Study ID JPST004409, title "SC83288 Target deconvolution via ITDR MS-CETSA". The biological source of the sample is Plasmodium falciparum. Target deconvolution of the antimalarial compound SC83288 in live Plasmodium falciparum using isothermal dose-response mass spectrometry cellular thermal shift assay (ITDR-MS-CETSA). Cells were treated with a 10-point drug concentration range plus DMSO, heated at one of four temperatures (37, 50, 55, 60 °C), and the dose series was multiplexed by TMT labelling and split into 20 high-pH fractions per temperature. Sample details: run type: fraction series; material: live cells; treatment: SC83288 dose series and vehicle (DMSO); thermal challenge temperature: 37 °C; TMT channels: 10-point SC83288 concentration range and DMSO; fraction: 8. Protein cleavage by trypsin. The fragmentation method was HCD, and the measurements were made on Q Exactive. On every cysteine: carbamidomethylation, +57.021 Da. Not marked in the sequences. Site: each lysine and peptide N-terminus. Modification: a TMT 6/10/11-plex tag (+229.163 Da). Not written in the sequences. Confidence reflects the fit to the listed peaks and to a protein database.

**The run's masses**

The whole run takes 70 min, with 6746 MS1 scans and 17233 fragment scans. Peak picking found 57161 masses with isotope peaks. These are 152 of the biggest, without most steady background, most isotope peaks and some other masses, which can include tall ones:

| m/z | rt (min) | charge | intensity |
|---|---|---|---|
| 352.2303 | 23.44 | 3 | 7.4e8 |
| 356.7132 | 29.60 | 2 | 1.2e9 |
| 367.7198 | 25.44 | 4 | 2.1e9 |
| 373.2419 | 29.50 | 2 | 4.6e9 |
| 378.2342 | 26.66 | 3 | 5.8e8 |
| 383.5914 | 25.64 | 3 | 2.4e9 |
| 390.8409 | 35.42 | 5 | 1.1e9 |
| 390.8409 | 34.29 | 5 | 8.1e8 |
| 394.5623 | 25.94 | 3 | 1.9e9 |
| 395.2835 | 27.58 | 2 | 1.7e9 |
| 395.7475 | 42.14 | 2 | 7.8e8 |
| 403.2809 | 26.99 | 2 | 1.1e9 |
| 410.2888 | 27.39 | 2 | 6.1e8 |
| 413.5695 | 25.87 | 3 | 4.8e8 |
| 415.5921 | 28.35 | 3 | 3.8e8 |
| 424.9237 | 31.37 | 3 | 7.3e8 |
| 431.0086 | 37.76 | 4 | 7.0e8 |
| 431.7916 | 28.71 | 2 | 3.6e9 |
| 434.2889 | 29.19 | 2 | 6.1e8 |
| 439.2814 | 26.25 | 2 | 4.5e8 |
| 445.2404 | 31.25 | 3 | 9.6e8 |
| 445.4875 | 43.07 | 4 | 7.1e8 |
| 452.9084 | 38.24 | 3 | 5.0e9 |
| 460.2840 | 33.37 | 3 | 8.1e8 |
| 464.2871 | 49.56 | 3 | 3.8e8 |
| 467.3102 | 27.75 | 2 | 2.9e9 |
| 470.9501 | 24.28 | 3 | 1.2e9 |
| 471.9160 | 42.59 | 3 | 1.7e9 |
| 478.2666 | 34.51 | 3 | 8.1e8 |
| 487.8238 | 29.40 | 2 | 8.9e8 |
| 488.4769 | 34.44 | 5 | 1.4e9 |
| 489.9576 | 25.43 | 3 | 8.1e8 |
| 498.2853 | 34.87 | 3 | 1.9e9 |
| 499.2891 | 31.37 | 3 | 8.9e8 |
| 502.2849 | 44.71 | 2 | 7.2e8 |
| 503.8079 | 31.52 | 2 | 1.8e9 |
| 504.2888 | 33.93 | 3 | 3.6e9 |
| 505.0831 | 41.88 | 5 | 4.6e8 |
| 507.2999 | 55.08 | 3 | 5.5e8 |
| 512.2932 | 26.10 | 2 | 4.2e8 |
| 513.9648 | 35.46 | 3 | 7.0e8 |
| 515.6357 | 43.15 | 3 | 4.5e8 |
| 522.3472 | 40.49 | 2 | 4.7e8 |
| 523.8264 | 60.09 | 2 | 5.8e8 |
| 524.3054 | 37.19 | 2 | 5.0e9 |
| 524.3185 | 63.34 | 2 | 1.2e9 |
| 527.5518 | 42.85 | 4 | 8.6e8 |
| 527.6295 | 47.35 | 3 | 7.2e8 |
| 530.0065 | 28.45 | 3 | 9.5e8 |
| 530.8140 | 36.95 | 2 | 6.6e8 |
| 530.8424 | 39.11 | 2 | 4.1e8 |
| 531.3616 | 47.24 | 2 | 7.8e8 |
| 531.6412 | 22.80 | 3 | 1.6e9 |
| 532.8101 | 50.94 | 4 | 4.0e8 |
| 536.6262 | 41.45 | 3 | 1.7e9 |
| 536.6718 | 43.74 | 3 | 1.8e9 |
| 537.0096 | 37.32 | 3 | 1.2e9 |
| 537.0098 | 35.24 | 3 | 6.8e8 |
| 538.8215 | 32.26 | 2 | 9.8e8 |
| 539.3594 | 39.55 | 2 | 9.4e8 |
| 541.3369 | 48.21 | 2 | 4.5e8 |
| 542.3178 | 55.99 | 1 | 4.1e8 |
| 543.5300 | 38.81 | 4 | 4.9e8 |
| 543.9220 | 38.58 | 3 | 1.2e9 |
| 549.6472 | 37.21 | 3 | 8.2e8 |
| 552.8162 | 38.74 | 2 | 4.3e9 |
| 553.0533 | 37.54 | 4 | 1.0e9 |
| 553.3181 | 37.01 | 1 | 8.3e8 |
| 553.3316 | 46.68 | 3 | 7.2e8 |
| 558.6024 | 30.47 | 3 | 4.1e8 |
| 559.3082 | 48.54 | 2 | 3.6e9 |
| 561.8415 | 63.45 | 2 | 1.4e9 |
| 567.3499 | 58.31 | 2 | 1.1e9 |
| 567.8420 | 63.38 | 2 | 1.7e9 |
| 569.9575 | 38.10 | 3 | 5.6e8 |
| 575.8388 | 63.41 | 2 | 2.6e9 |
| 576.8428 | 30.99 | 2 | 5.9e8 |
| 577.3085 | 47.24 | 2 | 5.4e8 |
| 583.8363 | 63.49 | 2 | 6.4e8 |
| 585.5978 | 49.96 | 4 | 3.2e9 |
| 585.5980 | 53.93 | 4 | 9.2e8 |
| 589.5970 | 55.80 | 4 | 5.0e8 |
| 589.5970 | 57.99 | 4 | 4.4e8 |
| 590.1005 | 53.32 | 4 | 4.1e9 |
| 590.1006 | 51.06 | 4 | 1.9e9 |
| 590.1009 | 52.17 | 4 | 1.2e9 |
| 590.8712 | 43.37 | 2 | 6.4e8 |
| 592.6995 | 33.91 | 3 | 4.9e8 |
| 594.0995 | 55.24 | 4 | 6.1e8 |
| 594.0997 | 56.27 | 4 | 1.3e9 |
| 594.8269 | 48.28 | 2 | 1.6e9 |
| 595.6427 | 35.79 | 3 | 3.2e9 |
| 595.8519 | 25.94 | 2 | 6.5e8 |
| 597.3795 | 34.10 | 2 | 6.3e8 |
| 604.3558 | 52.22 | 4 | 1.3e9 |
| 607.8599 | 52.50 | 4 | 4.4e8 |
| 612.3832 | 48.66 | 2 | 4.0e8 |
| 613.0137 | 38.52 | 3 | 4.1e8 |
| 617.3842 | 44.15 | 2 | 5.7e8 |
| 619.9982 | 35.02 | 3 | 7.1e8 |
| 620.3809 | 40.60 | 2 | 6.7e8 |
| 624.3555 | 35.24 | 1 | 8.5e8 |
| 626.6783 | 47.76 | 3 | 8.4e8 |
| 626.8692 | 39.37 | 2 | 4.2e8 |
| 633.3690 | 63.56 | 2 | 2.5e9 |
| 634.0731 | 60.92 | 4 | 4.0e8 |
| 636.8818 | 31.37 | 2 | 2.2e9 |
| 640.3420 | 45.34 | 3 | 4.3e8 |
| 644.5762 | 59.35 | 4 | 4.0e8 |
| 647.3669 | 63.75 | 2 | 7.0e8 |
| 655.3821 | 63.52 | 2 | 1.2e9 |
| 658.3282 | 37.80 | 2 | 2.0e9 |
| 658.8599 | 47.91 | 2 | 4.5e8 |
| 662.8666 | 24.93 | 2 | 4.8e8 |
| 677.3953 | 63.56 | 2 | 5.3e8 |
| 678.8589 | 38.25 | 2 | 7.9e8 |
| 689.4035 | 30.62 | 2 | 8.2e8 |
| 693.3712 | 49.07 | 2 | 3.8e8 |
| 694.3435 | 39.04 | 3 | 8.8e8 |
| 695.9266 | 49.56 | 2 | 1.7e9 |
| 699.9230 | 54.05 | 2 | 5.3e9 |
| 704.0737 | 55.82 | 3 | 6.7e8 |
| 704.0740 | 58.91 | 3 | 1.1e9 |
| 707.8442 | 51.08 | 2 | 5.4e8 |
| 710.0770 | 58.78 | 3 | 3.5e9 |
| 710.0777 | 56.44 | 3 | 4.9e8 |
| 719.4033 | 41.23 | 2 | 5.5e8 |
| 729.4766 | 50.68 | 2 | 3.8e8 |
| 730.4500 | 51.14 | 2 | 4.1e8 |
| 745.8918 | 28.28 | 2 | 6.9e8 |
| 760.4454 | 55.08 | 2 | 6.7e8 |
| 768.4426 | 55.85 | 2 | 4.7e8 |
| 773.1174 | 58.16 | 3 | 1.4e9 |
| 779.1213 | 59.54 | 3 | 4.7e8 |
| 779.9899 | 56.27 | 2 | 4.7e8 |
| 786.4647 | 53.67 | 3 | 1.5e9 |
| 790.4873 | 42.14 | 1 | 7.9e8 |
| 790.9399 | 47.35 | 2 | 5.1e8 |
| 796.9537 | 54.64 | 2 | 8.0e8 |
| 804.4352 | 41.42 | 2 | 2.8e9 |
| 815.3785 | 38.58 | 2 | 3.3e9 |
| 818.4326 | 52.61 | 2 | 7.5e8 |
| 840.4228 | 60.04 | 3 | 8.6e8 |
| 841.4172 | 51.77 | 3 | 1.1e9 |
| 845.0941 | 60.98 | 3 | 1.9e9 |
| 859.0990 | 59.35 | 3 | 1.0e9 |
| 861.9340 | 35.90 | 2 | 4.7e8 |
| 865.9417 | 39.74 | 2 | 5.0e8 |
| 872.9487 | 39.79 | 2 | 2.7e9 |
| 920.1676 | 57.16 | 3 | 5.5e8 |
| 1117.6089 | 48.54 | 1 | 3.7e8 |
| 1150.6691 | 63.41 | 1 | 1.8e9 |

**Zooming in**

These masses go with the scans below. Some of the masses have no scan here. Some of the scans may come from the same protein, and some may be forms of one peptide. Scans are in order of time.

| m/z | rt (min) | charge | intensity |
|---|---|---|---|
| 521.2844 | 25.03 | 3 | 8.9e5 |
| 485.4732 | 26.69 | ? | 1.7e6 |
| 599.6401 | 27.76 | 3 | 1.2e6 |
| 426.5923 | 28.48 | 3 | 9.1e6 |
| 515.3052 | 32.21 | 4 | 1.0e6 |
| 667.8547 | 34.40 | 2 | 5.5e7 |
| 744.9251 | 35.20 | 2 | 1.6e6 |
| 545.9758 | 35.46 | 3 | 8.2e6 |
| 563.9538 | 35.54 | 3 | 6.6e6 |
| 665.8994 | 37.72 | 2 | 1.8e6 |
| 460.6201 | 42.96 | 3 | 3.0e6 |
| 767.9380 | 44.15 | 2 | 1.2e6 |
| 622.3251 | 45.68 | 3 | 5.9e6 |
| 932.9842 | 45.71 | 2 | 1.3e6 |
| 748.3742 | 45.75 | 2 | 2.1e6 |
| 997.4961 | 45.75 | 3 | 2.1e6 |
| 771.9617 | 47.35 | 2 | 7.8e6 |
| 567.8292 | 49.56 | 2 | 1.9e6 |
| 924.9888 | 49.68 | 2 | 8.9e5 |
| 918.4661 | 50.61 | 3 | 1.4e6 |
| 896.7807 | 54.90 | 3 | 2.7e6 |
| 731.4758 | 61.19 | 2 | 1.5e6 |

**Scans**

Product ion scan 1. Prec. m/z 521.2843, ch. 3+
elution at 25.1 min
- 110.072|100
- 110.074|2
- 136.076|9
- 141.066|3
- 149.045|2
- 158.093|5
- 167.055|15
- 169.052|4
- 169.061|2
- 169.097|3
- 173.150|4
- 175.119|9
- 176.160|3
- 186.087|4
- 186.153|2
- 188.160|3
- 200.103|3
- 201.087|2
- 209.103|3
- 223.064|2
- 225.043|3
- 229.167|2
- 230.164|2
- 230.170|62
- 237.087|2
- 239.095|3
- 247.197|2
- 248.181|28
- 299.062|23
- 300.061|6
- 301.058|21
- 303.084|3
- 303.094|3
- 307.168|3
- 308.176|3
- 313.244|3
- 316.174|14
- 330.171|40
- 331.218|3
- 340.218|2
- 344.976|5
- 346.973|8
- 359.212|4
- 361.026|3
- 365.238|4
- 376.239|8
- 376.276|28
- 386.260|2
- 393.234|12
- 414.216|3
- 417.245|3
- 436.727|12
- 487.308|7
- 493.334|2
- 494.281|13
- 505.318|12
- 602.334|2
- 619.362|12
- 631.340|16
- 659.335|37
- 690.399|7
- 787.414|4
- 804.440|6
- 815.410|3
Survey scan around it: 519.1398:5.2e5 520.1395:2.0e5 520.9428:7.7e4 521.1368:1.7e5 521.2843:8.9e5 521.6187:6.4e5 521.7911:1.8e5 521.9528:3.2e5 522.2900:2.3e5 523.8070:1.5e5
Peak identities: y1 at 376.276, y2 at 505.318, y3 at 619.362, y4 at 690.399, y5 at 804.440, b1 at 393.234, b3 at 659.335, b3^2 at 330.171, b5^2 at 436.727, y2-H2O at 487.308, y3-NH3 at 602.334, y5-NH3 at 787.414, a1 at 365.238, a2 at 494.281, a3 at 631.340, internal-NA-CO at 158.093, internal-NA at 186.087, imm(H) at 110.072, imm(Y) at 136.076, whole tag at 230.170
First choice: YEHVNANEK (high)

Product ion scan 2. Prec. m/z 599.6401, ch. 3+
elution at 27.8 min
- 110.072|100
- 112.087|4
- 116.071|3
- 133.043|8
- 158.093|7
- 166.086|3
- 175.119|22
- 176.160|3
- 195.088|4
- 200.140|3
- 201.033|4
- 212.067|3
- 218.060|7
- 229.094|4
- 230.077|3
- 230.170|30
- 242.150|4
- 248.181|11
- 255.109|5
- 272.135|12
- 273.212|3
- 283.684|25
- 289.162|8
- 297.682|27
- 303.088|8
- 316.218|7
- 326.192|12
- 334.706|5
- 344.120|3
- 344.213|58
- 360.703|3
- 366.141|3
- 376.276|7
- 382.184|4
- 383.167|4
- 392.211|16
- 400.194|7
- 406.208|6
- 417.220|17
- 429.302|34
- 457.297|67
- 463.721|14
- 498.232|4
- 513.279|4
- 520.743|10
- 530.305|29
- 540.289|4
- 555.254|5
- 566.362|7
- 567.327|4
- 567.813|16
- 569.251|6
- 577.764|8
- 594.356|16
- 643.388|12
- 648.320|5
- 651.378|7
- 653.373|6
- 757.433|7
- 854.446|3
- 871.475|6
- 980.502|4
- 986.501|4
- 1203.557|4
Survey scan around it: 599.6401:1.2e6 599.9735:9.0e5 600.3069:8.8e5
Peak identities: y1 at 175.119, y2 at 289.162, y3 at 417.220, y4 at 530.305, y5 at 643.388, y6 at 757.433, y7 at 871.475, y8 at 986.501, y10 at 1203.557, b1 at 344.213, b2 at 457.297, b3 at 594.356, b3^2 at 297.682, b4 at 651.378, b4^2 at 326.192, b5^2 at 406.208, b6^2 at 463.721, b7^2 at 520.743, b8^2 at 577.764, y1-NH3 at 158.093, y2-NH3 at 272.135, y3-NH3 at 400.194, y4-NH3 at 513.279, y7-NH3 at 854.446, b8-NH3^2 at 569.251, a1 at 316.218, a2 at 429.302, a3 at 566.362, internal-HG at 195.088, internal-GC at 218.060, internal-NN at 229.094, internal-DN at 230.077, internal-IQ at 242.150, internal-DNN at 344.120, imm(H) at 110.072, imm(R-NH3) at 112.087, imm(C(cam)) at 133.043, whole tag at 230.170
First choice: NIHGCDNNIIQNR (high)

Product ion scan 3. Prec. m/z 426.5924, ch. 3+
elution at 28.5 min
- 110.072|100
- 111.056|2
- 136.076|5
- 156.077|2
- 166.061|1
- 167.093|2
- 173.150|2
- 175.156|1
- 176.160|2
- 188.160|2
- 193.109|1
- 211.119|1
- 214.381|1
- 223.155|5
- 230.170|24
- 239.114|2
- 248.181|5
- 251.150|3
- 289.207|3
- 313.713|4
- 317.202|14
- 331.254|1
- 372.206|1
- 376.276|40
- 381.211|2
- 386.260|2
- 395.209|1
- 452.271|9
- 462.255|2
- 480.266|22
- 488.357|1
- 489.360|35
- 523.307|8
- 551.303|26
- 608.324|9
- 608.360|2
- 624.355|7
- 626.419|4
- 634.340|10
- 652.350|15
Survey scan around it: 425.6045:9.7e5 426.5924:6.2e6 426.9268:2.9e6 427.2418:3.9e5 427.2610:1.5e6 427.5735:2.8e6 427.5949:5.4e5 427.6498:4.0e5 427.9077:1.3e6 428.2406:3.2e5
Peak identities: y1 at 376.276, y2 at 489.360, y3 at 626.419, y3^2 at 313.713, b1 at 317.202, b2 at 480.266, b3 at 551.303, b4 at 652.350, b5^2 at 395.209, b2-H2O at 462.255, b4-H2O at 634.340, a1 at 289.207, a2 at 452.271, a3 at 523.307, a4 at 624.355, internal-TH-CO at 211.119, internal-HL-CO at 223.155, internal-TH at 239.114, internal-HL at 251.150, imm(H) at 110.072, imm(Y) at 136.076, whole tag at 230.170
First choice: SYATHLK (high)

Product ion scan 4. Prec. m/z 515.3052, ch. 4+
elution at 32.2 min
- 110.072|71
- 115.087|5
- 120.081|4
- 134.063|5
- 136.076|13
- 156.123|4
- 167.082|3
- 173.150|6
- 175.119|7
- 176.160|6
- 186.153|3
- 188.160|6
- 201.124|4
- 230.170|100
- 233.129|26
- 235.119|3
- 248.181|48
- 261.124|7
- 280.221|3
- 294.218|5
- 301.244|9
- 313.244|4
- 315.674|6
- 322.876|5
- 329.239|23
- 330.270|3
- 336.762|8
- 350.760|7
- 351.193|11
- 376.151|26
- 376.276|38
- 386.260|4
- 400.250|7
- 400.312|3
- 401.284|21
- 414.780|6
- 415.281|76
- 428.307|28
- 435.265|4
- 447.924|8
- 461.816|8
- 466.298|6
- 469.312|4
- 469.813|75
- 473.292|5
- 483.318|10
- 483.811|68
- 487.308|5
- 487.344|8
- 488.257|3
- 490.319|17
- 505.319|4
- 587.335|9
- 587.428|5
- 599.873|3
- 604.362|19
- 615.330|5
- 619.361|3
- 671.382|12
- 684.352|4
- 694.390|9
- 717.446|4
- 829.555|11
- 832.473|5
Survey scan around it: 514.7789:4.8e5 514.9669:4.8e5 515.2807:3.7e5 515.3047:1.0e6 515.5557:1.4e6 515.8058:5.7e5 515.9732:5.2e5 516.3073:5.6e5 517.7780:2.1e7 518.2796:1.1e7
Peak identities: y1 at 376.276, y2 at 490.319, y3 at 604.362, y4 at 717.446, y5 at 832.473, y8^2 at 615.330, b1 at 587.428, b1^2 at 294.218, b2^2 at 350.760, b3 at 829.555, b3^2 at 415.281, b4^2 at 483.811, b4^3 at 322.876, b7^2 at 671.382, b7^3 at 447.924, y2-NH3 at 473.292, y3-NH3 at 587.335, internal-PY-CO at 233.129, internal-HP at 235.119, internal-PY at 261.124, internal-PYD at 376.151, imm(H) at 110.072, imm(Y) at 136.076, whole tag at 230.170
First choice: KLEHPYDINNK (high)

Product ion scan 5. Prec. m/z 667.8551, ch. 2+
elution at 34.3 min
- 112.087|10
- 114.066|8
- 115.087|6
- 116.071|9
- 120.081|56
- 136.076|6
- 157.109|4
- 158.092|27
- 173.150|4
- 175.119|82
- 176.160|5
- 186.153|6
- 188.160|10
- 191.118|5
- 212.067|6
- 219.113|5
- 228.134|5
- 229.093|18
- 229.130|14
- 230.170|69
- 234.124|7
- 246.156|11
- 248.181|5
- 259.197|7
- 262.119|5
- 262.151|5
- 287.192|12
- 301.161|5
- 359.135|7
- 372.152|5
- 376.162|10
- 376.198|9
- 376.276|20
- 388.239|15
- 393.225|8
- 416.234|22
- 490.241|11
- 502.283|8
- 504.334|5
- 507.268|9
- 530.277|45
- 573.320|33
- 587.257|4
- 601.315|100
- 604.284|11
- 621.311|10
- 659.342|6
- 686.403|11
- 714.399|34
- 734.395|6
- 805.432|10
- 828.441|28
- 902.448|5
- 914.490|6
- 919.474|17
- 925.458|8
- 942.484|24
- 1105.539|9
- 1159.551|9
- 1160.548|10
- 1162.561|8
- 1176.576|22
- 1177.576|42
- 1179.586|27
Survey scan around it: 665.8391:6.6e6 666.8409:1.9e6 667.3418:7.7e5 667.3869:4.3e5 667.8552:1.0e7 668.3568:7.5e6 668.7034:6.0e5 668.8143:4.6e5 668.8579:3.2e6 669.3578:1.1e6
Peak identities: y1 at 175.119, y2 at 246.156, y3 at 393.225, y4 at 507.268, y5 at 621.311, y6 at 734.395, y7 at 805.432, y8 at 919.474, b1 at 287.192, b2 at 416.234, b3 at 530.277, b4 at 601.315, b5 at 714.399, b6 at 828.441, b7 at 942.484, y1-H2O at 157.109, y1-NH3 at 158.092, y2-NH3 at 229.130, y3-NH3 at 376.198, y4-NH3 at 490.241, y5-NH3 at 604.284, y8-NH3 at 902.448, b7-NH3 at 925.458, a1 at 259.197, a2 at 388.239, a3 at 502.283, a4 at 573.320, a5 at 686.403, a7 at 914.490, p-NH3^2 at 659.342, internal-FA-CO at 191.118, internal-FA at 219.113, internal-IN at 228.134, internal-NN at 229.093, internal-NF-CO at 234.124, internal-NF at 262.119, internal-NNF at 376.162, imm(R-NH3) at 112.087, imm(F) at 120.081, whole tag at 230.170
First choice: GENAINNFAR (high)

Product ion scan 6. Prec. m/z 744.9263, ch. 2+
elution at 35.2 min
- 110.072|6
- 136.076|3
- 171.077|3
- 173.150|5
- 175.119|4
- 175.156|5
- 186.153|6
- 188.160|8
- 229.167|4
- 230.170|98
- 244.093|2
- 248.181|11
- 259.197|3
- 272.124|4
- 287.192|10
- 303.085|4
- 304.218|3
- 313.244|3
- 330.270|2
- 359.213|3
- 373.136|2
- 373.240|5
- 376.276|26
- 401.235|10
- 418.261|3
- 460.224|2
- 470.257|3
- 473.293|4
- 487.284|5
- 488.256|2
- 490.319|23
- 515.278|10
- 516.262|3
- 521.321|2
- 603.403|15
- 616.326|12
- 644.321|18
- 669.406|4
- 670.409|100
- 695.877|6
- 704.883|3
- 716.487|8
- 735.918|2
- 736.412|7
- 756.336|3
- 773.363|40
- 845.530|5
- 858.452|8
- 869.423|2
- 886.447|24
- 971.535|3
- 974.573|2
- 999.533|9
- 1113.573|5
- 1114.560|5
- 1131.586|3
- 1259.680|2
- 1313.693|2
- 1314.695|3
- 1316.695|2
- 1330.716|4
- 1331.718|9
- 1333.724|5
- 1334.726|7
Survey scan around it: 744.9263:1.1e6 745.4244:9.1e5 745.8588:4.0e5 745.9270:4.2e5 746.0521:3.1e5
Peak identities: y1 at 376.276, y2 at 490.319, y3 at 603.403, y4 at 716.487, y5 at 845.530, y6 at 974.573, b1 at 287.192, b2 at 401.235, b3 at 515.278, b4 at 644.321, b5 at 773.363, b6 at 886.447, b7 at 999.533, b8 at 1113.573, y2-NH3 at 473.293, b5-NH3 at 756.336, b6-NH3 at 869.423, a1 at 259.197, a2 at 373.240, a3 at 487.284, a4 at 616.326, a6 at 858.452, a7 at 971.535, p-H2O^2 at 735.918, p-NH3^2 at 736.412, internal-NEE at 373.136, whole tag at 230.170
First choice: GNNEELINK (high)

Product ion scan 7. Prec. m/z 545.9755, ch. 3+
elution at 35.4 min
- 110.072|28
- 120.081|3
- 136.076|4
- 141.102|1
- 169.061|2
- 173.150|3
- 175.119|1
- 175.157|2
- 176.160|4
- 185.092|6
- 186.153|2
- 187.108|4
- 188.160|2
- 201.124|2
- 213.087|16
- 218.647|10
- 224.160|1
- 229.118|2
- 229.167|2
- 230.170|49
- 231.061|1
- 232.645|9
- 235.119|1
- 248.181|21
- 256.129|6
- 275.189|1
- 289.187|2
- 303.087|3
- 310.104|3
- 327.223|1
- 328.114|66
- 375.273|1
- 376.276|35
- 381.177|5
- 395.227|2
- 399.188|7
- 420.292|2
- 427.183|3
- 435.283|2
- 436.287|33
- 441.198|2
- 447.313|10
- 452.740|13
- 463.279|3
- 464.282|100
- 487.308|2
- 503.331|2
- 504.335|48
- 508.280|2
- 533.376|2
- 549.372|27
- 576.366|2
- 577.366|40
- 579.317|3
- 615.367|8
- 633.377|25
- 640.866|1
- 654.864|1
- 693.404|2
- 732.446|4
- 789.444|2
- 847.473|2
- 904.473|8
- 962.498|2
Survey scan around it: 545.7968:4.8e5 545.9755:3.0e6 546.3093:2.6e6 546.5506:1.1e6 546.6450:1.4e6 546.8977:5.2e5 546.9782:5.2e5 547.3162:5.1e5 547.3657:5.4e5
Peak identities: y1 at 376.276, y2 at 447.313, y2^2 at 224.160, y3 at 504.335, y4 at 633.377, y5 at 732.446, y6 at 847.473, y7 at 962.498, b1 at 327.223, b2 at 464.282, b2^2 at 232.645, b3 at 577.366, b3^2 at 289.187, b5 at 789.444, b5^2 at 395.227, b6 at 904.473, b6^2 at 452.740, y3-NH3 at 487.308, y4-H2O at 615.367, a2 at 436.287, a3 at 549.372, internal-PD-CO at 185.092, internal-VE-CO at 201.124, internal-PD at 213.087, internal-VE at 229.118, internal-DD at 231.061, internal-PDD at 328.114, internal-PDDV at 427.183, internal-IPDD at 441.198, imm(H) at 110.072, whole tag at 230.170
First choice: PHIPDDVEGAK (high)

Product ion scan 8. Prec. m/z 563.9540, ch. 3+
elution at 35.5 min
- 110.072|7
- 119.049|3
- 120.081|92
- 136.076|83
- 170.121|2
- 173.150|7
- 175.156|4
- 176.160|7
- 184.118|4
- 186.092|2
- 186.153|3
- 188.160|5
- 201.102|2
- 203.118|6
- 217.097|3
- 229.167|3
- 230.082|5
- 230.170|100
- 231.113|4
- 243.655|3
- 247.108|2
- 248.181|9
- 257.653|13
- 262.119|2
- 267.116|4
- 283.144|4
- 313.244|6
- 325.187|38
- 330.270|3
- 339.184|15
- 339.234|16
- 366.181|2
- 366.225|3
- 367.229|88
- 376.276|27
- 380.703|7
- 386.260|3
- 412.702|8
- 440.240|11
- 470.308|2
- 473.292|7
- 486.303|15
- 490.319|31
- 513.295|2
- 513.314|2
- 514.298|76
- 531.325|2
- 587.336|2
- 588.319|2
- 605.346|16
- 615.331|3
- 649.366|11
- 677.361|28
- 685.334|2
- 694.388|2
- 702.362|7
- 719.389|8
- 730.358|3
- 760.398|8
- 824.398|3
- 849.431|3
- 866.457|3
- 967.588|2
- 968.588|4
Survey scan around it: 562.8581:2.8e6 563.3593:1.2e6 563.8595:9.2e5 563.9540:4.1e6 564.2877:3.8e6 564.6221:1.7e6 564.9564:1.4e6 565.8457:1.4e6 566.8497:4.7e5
Peak identities: y1 at 376.276, y2 at 490.319, y3 at 605.346, y4 at 719.389, y5 at 866.457, b1 at 367.229, b1^2 at 184.118, b2 at 514.298, b2^2 at 257.653, b3 at 677.361, b3^2 at 339.184, b4 at 824.398, b4^2 at 412.702, y2-NH3 at 473.292, y3-H2O at 587.336, y3-NH3 at 588.319, y4-NH3 at 702.362, y5-NH3 at 849.431, b4-CH4SO at 760.398, a1 at 339.234, a2 at 486.303, a3 at 649.366, internal-FN at 262.119, imm(H) at 110.072, imm(F) at 120.081, imm(Y) at 136.076, whole tag at 230.170
First choice: HFYM(+15.99)FNDNK (high)

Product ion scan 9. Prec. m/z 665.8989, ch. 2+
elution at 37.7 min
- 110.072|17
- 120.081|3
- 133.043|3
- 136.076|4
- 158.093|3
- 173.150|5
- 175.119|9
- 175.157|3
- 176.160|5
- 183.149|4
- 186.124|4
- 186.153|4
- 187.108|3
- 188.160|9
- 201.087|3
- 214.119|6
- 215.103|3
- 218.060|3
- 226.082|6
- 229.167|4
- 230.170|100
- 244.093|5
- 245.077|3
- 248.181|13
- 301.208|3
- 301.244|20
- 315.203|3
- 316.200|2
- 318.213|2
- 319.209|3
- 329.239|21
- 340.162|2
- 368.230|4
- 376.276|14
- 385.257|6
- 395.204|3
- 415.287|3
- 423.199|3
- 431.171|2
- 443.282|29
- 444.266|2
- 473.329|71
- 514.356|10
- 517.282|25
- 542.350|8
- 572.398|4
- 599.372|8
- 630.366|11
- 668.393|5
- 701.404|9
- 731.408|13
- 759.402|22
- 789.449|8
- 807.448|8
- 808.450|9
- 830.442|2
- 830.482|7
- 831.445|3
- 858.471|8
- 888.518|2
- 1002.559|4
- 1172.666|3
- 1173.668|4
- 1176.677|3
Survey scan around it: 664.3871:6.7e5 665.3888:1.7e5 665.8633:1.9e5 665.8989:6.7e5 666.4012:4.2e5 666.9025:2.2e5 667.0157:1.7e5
Peak identities: y1 at 376.276, y2 at 473.329, y3 at 572.398, y5 at 789.449, y6 at 888.518, y7 at 1002.559, b1 at 329.239, b2 at 443.282, b3 at 542.350, b4 at 599.372, b5 at 759.402, b6 at 858.471, a1 at 301.244, a2 at 415.287, a3 at 514.356, a5 at 731.408, a6 at 830.482, internal-NVGC at 431.171, imm(C(cam)) at 133.043, whole tag at 230.170
First choice: VNVGCVPK (high)

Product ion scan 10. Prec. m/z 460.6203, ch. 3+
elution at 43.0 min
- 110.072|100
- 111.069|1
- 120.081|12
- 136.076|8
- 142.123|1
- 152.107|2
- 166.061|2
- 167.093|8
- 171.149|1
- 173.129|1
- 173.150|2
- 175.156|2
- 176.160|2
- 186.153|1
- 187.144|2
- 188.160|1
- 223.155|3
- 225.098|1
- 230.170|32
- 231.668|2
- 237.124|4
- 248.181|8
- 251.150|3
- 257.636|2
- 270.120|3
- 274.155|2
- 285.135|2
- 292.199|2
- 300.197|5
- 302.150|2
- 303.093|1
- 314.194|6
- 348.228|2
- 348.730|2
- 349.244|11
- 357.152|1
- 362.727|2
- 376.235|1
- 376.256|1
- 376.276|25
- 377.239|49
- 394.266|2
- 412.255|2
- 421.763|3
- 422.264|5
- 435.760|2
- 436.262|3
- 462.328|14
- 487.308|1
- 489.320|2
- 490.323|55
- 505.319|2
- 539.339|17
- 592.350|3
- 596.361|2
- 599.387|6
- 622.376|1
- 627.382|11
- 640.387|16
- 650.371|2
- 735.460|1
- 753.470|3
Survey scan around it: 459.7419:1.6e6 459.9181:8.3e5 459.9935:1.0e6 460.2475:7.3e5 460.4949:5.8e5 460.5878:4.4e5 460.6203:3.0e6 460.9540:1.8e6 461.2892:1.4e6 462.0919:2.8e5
Peak identities: y1 at 376.276, y2 at 539.339, y3 at 640.387, y4 at 753.470, b1 at 377.239, b2 at 490.323, b3 at 627.382, b3^2 at 314.194, y3-H2O at 622.376, y4-H2O at 735.460, b5-H2O^2 at 412.255, a1 at 349.244, a2 at 462.328, a3 at 599.387, internal-IH-CO at 223.155, internal-IH at 251.150, imm(H) at 110.072, imm(F) at 120.081, imm(Y) at 136.076, whole tag at 230.170
First choice: FIHLTYK (high)

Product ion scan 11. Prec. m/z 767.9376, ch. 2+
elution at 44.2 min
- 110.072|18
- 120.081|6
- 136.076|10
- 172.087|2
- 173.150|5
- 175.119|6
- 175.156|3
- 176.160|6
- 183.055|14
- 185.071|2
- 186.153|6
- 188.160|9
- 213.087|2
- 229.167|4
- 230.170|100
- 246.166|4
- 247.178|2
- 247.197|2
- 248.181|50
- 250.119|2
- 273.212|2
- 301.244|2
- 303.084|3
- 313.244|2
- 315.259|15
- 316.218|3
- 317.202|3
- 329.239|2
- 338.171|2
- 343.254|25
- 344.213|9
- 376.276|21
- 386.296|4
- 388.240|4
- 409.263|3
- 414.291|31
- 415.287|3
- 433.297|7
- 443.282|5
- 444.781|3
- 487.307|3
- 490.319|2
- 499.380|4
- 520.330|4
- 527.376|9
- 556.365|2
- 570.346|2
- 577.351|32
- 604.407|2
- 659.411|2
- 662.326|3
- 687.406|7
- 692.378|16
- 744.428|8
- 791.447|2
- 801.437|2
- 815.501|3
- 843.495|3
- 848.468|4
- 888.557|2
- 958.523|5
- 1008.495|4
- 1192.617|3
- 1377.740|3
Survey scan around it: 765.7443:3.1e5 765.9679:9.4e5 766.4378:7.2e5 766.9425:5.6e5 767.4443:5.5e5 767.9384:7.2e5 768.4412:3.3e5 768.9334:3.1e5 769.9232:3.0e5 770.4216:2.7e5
Peak identities: y1 at 376.276, y2 at 433.297, y3 at 520.330, y4 at 577.351, y5 at 692.378, y6 at 791.447, y7 at 848.468, y8 at 1008.495, y10 at 1192.617, b1 at 343.254, b2 at 414.291, b3 at 527.376, b4 at 687.406, b5 at 744.428, b6 at 843.495, b7 at 958.523, y2-H2O at 415.287, a1 at 315.259, a2 at 386.296, a3 at 499.380, a4 at 659.411, a6 at 815.501, whole tag at 230.170
First choice: IAICGVN(+0.98)GSGK (high)

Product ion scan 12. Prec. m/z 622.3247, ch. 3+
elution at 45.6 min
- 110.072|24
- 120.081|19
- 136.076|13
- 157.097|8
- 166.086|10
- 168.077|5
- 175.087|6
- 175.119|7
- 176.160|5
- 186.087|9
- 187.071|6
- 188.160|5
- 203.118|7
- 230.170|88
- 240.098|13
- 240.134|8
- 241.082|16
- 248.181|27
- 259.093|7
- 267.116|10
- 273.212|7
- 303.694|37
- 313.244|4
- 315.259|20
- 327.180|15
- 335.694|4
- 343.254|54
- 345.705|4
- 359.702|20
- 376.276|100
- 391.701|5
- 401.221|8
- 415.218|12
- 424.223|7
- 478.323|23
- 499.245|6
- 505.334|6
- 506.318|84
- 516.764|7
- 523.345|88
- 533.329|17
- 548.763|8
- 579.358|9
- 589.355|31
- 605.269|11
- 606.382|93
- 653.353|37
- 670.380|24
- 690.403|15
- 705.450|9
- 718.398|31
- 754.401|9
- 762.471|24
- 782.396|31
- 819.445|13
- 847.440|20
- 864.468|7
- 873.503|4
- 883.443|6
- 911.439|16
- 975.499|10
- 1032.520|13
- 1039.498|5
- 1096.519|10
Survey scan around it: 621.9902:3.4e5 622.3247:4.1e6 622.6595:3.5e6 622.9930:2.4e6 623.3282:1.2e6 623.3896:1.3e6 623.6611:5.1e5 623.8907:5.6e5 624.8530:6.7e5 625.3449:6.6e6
Peak identities: y1 at 376.276, y2 at 523.345, y3 at 670.380, y3^2 at 335.694, b1 at 343.254, b2 at 506.318, b3 at 653.353, b4 at 782.396, b5 at 911.439, b6 at 1039.498, b7 at 1096.519, y2-H2O at 505.334, y3-CH4SO at 606.382, y3-CH4SO^2 at 303.694, y3-NH3^2 at 327.180, y4-CH4SO at 705.450, y5-CH4SO at 762.471, b3-CH4SO at 589.355, b4-CH4SO at 718.398, b5-CH4SO at 847.440, b6-CH4SO at 975.499, b7-CH4SO at 1032.520, a1 at 315.259, a2 at 478.323, a4 at 754.401, a5 at 883.443, internal-GV at 157.097, internal-QG at 186.087, internal-EE-H2O at 241.082, internal-EE at 259.093, imm(F) at 120.081, imm(Y) at 136.076, whole tag at 230.170
First choice: LYM(+15.99)EEQGVM(+15.99)FK (high)

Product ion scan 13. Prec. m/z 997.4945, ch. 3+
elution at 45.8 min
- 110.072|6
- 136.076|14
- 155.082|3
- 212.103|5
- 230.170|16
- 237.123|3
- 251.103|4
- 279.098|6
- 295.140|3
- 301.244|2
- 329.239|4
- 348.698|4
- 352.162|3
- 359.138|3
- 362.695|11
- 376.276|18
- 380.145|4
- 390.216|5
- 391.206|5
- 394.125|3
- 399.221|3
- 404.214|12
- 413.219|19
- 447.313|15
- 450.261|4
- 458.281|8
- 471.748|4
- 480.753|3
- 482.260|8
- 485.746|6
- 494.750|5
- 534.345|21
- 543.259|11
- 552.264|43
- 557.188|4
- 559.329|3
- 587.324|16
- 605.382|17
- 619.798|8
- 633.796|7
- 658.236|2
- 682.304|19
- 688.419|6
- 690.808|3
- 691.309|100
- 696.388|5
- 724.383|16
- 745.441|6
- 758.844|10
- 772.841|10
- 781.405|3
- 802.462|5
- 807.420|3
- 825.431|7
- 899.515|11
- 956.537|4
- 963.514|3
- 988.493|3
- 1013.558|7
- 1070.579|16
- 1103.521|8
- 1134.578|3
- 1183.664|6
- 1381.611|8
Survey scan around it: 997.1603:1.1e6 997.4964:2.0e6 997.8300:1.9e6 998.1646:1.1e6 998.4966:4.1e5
Peak identities: y1 at 376.276, y2 at 447.313, y3 at 534.345, y4 at 605.382, y8 at 963.514, y8^2 at 482.260, y11 at 1134.578, b1 at 329.239, b2 at 458.281, b3 at 587.324, b4 at 724.383, b4^2 at 362.695, b5 at 825.431, b5^2 at 413.219, b6 at 988.493, b6^2 at 494.750, b7 at 1103.521, b7^2 at 552.264, b8^2 at 633.796, b9 at 1381.611, b9^2 at 691.309, b10^2 at 772.841, y5-CH4SO at 688.419, y6-CH4SO at 745.441, y7-CH4SO at 802.462, y8-CH4SO at 899.515, y8-CH4SO^2 at 450.261, y9-CH4SO at 956.537, y10-CH4SO at 1013.558, y11-CH4SO at 1070.579, y12-CH4SO at 1183.664, b5-H2O at 807.420, b5-H2O^2 at 404.214, b6-H2O^2 at 485.746, b7-H2O^2 at 543.259, b9-H2O^2 at 682.304, a1 at 301.244, a3 at 559.329, a4 at 696.388, internal-GP at 155.082, internal-GGP at 212.103, internal-YD-CO at 251.103, internal-YD at 279.098, internal-PGGM(+15.99) at 359.138, internal-TYD at 380.145, internal-DYD at 394.125, internal-YDYD at 557.188, imm(H) at 110.072, imm(Y) at 136.076, whole tag at 230.170
First choice: VEEHTYDYDYVVIGGGPGGM(+15.99)ASAK selected as M+1 (fairly high) / VEEHTYDYDYVVIGGGP(+15.99)GGMASAK selected as M+1 (very low)
The fragments leave the site open.

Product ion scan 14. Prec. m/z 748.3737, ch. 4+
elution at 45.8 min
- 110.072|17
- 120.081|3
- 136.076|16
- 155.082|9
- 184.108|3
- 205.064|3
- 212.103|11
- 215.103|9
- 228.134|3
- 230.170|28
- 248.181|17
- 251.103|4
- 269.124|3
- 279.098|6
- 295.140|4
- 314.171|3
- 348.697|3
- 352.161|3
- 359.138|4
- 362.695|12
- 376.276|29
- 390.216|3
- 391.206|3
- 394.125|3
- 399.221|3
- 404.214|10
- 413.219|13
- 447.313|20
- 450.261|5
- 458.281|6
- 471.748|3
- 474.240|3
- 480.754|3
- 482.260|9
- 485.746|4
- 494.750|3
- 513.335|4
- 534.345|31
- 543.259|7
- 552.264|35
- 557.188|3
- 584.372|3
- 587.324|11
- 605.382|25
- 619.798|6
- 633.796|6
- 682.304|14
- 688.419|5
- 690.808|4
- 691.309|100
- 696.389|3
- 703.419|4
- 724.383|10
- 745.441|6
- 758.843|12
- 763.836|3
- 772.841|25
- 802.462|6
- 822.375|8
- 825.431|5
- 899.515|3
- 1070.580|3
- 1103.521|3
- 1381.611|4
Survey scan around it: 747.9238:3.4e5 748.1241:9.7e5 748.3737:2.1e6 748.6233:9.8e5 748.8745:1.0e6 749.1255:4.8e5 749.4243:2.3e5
Peak identities: y1 at 376.276, y2 at 447.313, y3 at 534.345, y4 at 605.382, y8^2 at 482.260, b2 at 458.281, b3 at 587.324, b4 at 724.383, b4^2 at 362.695, b5 at 825.431, b5^2 at 413.219, b6^2 at 494.750, b7 at 1103.521, b7^2 at 552.264, b8^2 at 633.796, b9 at 1381.611, b9^2 at 691.309, b10^2 at 772.841, b11^2 at 822.375, y5-CH4SO at 688.419, y6-CH4SO at 745.441, y7-CH4SO at 802.462, y8-CH4SO at 899.515, y8-CH4SO^2 at 450.261, y11-CH4SO at 1070.580, b5-H2O^2 at 404.214, b6-H2O^2 at 485.746, b7-H2O^2 at 543.259, b9-H2O^2 at 682.304, b10-H2O^2 at 763.836, a4 at 696.389, internal-GP at 155.082, internal-GM(+15.99) at 205.064, internal-GGP at 212.103, internal-IGG at 228.134, internal-YD-CO at 251.103, internal-GGGP at 269.124, internal-YD at 279.098, internal-PGGM(+15.99) at 359.138, internal-DYD at 394.125, internal-YDYD at 557.188, imm(H) at 110.072, imm(Y) at 136.076, whole tag at 230.170
First choice: VEEHTYDYDYVVIGGGPGGM(+15.99)ASAK selected as M+1 (fairly high) / VEEHTYDYDYVVIGGGP(+15.99)GGMASAK selected as M+1 (very low)
The fragments leave the site open.

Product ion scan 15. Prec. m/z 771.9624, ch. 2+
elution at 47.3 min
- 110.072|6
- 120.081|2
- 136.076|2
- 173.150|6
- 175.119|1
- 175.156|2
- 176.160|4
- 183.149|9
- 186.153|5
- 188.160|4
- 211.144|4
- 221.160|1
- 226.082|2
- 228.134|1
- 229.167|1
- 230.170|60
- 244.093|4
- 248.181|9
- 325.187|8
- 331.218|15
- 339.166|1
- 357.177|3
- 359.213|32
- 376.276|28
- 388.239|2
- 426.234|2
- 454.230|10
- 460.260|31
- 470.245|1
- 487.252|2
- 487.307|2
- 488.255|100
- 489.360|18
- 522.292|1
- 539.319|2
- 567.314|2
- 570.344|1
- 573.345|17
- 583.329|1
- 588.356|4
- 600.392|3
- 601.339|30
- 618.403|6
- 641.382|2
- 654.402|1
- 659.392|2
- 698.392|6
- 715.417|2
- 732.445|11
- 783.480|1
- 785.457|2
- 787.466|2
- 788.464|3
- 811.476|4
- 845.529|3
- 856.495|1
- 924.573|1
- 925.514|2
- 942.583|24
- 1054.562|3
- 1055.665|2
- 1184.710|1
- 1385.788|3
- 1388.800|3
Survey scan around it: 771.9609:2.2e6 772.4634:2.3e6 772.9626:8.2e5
Peak identities: y1 at 376.276, y2 at 489.360, y3 at 618.403, y4 at 732.445, y5 at 845.529, y6 at 942.583, y7 at 1055.665, y8 at 1184.710, b1 at 359.213, b2 at 488.255, b3 at 601.339, b4 at 698.392, b5 at 811.476, b6 at 925.514, b7 at 1054.562, y3-H2O at 600.392, y4-NH3 at 715.417, y6-H2O at 924.573, b2-H2O at 470.245, b3-H2O at 583.329, a1 at 331.218, a2 at 460.260, a3 at 573.345, a5 at 783.480, internal-IP-CO at 183.149, internal-IP at 211.144, internal-NE-H2O at 226.082, internal-IN at 228.134, internal-NE at 244.093, internal-PIN at 325.187, internal-INE-H2O at 339.166, internal-INE at 357.177, internal-PINE at 454.230, internal-PINEL at 567.314, whole tag at 230.170
First choice: EEIPINELK (high)

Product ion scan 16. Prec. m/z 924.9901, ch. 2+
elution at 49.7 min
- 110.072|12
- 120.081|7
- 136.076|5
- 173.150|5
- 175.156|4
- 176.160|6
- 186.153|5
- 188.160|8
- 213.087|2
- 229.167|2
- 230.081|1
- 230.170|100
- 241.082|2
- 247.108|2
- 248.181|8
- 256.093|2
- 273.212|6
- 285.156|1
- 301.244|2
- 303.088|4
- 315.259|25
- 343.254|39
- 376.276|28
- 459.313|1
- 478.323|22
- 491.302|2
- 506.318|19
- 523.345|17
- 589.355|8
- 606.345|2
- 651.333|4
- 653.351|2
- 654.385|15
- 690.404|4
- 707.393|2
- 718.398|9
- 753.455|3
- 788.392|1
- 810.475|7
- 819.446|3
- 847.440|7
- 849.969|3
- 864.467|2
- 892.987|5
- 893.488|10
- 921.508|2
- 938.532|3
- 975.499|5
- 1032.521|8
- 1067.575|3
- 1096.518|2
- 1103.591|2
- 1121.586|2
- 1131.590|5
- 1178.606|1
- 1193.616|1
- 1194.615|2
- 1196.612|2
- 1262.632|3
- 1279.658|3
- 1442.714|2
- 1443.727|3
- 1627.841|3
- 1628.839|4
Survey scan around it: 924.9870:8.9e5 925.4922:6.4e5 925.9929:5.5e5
Against scan 12, the neutral mass is about 15.99 Da lighter. The peaks in common include that scan's b1, b2, b3, b7, y1 and y2. Moved by the same mass: that scan's y3 to 654.385.
Peak identities: y1 at 376.276, y2 at 523.345, y3 at 654.385, y4 at 753.455, y5 at 810.475, y6 at 938.532, y7 at 1067.575, y8 at 1196.612, b1 at 343.254, b2 at 506.318, b3 at 653.351, b7 at 1096.518, y6-NH3 at 921.508, y8-H2O at 1178.606, y9-CH4SO at 1279.658, y10-CH4SO at 1442.714, b3-CH4SO at 589.355, b4-CH4SO at 718.398, b5-CH4SO at 847.440, b6-CH4SO at 975.499, b7-CH4SO at 1032.521, b8-CH4SO at 1131.590, b9-CH4SO at 1262.632, a1 at 315.259, a2 at 478.323, p-CH4SO^2 at 892.987, internal-QGV at 285.156, imm(F) at 120.081, imm(Y) at 136.076, whole tag at 230.170, p-CH4SO^2 iso1 at 893.488, y10-CH4SO iso1 at 1443.727
First choice: LYM(+15.99)EEQGVMFK (high)

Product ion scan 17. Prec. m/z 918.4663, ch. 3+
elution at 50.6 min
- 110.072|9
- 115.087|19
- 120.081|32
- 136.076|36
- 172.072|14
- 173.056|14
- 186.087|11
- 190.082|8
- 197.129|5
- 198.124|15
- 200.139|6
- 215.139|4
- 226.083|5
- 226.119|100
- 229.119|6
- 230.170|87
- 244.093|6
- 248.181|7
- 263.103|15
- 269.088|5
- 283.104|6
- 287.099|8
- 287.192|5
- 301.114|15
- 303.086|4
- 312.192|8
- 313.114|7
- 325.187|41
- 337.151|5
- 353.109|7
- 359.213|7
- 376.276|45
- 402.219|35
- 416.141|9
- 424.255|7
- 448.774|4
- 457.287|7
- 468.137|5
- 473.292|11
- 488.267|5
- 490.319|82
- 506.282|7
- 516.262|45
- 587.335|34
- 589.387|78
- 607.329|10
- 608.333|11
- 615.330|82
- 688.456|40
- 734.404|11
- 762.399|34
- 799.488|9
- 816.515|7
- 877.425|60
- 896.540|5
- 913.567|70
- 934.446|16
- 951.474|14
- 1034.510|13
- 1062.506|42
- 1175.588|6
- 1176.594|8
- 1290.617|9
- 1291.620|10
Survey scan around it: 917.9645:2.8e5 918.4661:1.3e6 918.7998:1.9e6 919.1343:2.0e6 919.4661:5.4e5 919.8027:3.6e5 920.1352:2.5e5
Peak identities: y1 at 376.276, y2 at 490.319, y3 at 589.387, y4 at 688.456, y5 at 816.515, y6 at 913.567, y6^2 at 457.287, y19^2 at 1176.594, b1 at 287.192, b2 at 402.219, b3 at 516.262, b4 at 615.330, b5 at 762.399, b6 at 877.425, b7 at 934.446, b8 at 1062.506, b9 at 1175.588, b10 at 1290.617, y2-NH3 at 473.292, y5-NH3 at 799.488, y6-NH3 at 896.540, y6-NH3^2 at 448.774, a3 at 488.267, a4 at 587.335, a5 at 734.404, a8 at 1034.510, internal-GN at 172.072, internal-DG at 173.056, internal-GQ at 186.087, internal-PQ-CO at 198.124, internal-NE-H2O at 226.083, internal-PQ at 226.119, internal-IN(+0.98) at 229.119, internal-NE at 244.093, internal-FD at 263.103, internal-N(+0.98)GN at 287.099, internal-DGQ at 301.114, internal-PQV at 325.187, internal-N(+0.98)GNE at 416.141, internal-PQVV at 424.255, imm(F) at 120.081, imm(Y) at 136.076, whole tag at 230.170, b10 iso1 at 1291.620
First choice: GDNVFDGQIN(+0.98)GNESYPQVVNK (fairly high)

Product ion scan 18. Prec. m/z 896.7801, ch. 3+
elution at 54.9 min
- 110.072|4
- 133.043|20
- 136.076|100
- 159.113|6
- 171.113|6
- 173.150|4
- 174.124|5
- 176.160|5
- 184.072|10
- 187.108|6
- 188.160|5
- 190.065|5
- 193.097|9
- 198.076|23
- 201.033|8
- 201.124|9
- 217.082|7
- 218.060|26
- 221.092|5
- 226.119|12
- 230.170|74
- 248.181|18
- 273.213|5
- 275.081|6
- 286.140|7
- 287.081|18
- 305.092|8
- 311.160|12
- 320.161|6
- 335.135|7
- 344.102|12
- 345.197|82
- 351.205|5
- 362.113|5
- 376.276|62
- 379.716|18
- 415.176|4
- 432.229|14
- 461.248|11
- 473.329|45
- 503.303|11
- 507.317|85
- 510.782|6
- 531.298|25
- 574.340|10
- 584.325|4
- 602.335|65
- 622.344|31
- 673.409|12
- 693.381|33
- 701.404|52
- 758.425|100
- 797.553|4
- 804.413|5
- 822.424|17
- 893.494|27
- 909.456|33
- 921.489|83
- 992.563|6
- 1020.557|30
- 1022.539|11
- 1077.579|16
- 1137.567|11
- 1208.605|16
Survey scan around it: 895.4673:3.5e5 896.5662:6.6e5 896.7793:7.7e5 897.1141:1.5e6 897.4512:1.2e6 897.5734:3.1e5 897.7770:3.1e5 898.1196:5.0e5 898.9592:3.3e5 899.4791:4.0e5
Peak identities: y1 at 376.276, y2 at 507.317, y3 at 622.344, y4 at 693.381, y5 at 822.424, y6 at 909.456, y7 at 1022.539, y8 at 1137.567, y9 at 1208.605, b1 at 345.197, b2 at 432.229, b3 at 531.298, b4 at 602.335, b5 at 701.404, b6 at 758.425, b7 at 921.489, b8 at 1020.557, b9 at 1077.579, y5-H2O at 804.413, b4-H2O at 584.325, a3 at 503.303, a4 at 574.340, a5 at 673.409, a7 at 893.494, a8 at 992.563, internal-SV-CO at 159.113, internal-VA at 171.113, internal-SV at 187.108, internal-GC-CO at 190.065, internal-GY-CO at 193.097, internal-LS at 201.124, internal-SE at 217.082, internal-GC at 218.060, internal-GY at 221.092, internal-GCG at 275.081, internal-VAD at 286.140, internal-CGS-H2O at 287.081, internal-CGS at 305.092, internal-VGY at 320.161, internal-GCGS at 362.113, imm(C(cam)) at 133.043, imm(Y) at 136.076, whole tag at 230.170
First choice: N(+0.98)SVAVGYVGCGSVADLSEADMK (high)

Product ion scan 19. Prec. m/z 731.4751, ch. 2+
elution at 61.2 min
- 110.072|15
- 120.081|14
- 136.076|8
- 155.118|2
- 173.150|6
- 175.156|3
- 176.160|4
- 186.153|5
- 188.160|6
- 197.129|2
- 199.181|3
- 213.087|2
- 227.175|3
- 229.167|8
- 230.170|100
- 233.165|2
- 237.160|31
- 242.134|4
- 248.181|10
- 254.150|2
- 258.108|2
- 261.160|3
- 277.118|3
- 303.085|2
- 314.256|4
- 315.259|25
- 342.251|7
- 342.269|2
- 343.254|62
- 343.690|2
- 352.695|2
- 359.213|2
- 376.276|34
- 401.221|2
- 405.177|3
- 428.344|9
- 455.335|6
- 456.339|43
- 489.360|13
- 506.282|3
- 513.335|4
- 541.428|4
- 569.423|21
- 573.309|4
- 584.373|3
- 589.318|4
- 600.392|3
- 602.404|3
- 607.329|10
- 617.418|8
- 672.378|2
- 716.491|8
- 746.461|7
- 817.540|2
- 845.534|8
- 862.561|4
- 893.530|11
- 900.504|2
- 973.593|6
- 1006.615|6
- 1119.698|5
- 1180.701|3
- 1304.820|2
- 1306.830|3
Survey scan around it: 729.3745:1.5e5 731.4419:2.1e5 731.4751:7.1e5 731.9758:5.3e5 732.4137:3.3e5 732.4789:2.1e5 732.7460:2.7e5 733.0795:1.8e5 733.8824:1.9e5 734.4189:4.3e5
Peak identities: y1 at 376.276, y2 at 489.360, y3 at 617.418, y4 at 746.461, y5 at 893.530, y6 at 1006.615, y7 at 1119.698, b1 at 343.254, b2 at 456.339, b3 at 569.423, b4 at 716.491, b5 at 845.534, b6 at 973.593, y3-NH3 at 600.392, a1 at 315.259, a2 at 428.344, a3 at 541.428, a5 at 817.540, internal-II-CO at 199.181, internal-II at 227.175, internal-IF-CO at 233.165, internal-EQ at 258.108, internal-IF at 261.160, internal-FE at 277.118, internal-FEQ at 405.177, imm(F) at 120.081, whole tag at 230.170
First choice: LIIFEQLK (high)

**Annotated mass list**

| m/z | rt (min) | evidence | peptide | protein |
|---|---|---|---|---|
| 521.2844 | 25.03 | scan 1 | YEHVNANEK | TRXR |
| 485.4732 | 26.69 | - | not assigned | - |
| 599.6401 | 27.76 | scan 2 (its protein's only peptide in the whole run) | NIHGCDNNIIQNR | Kinesin-13, putative (Q8I4Y0) (rests on one peptide) |
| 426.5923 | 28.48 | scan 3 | SYATHLK | 40S ribosomal protein S19 (Q8IFP2) |
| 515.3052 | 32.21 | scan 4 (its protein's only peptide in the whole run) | KLEHPYDINNK | RH5 (rests on one peptide) |
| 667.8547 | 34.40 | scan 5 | GENAINNFAR | 40S ribosomal protein S19 (Q8IFP2) |
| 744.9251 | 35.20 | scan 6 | GNNEELINK | LAP |
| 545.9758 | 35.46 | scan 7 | PHIPDDVEGAK | TRXR |
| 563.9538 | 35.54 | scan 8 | HFYM(+15.99)FNDNK | LAP |
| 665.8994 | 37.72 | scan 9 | VNVGCVPK | TRXR (or a close relative) |
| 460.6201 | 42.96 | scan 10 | FIHLTYK | LAP |
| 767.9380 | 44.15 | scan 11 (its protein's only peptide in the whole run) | IAICGVN(+0.98)GSGK | pfgcn20 (rests on one peptide) |
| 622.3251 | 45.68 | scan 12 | LYM(+15.99)EEQGVM(+15.99)FK | TRXR |
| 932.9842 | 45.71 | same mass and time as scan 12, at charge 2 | LYM(+15.99)EEQGVM(+15.99)FK | TRXR |
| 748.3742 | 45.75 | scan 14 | VEEHTYDYDYVVIGGGPGGM(+15.99)ASAK selected as M+1 (site uncertain) | TRXR |
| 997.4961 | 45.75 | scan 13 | VEEHTYDYDYVVIGGGPGGM(+15.99)ASAK selected as M+1 (site uncertain) | TRXR |
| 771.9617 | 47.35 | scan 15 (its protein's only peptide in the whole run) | EEIPINELK | Inner membrane complex protein 1g, putative (Q8I3K7) (rests on one peptide) |
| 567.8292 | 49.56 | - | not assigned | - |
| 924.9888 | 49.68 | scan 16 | LYM(+15.99)EEQGVMFK | TRXR |
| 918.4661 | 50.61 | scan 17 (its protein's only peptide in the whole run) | GDNVFDGQIN(+0.98)GNESYPQVVNK | Inner membrane complex protein 1g, putative (Q8I3K7) (rests on one peptide) |
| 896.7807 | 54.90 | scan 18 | N(+0.98)SVAVGYVGCGSVADLSEADMK | LAP |
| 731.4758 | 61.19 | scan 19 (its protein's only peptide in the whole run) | LIIFEQLK | RNA-binding protein 25, putative (C6KSU9) (rests on one peptide) |

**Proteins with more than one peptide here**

- Scans 1, 7, 9, 12, 13, 14 and 16: 5 peptides of Thioredoxin reductase (TRXR, P61076). These scans cover residues 87-95, 111-134, 165-172, 272-282 and 346-356 of its 617 residues. 1 of the peptides could also come from a close relative.
- Scans 3 and 5: 2 peptides of 40S ribosomal protein S19 (PF3D7_0422400, Q8IFP2). These scans cover residues 40-46 and 151-160 of its 170 residues.
- Scans 6, 8, 10 and 18: 4 peptides of Leucine aminopeptidase (LAP, Q8IL11). These scans cover residues 174-204, 354-360 and 504-512 of its 605 residues.
- Scans 15 and 17: 2 peptides of Inner membrane complex protein 1g, putative (PF3D7_0525800, Q8I3K7). These scans cover residues 13-33 and 177-185 of its 300 residues.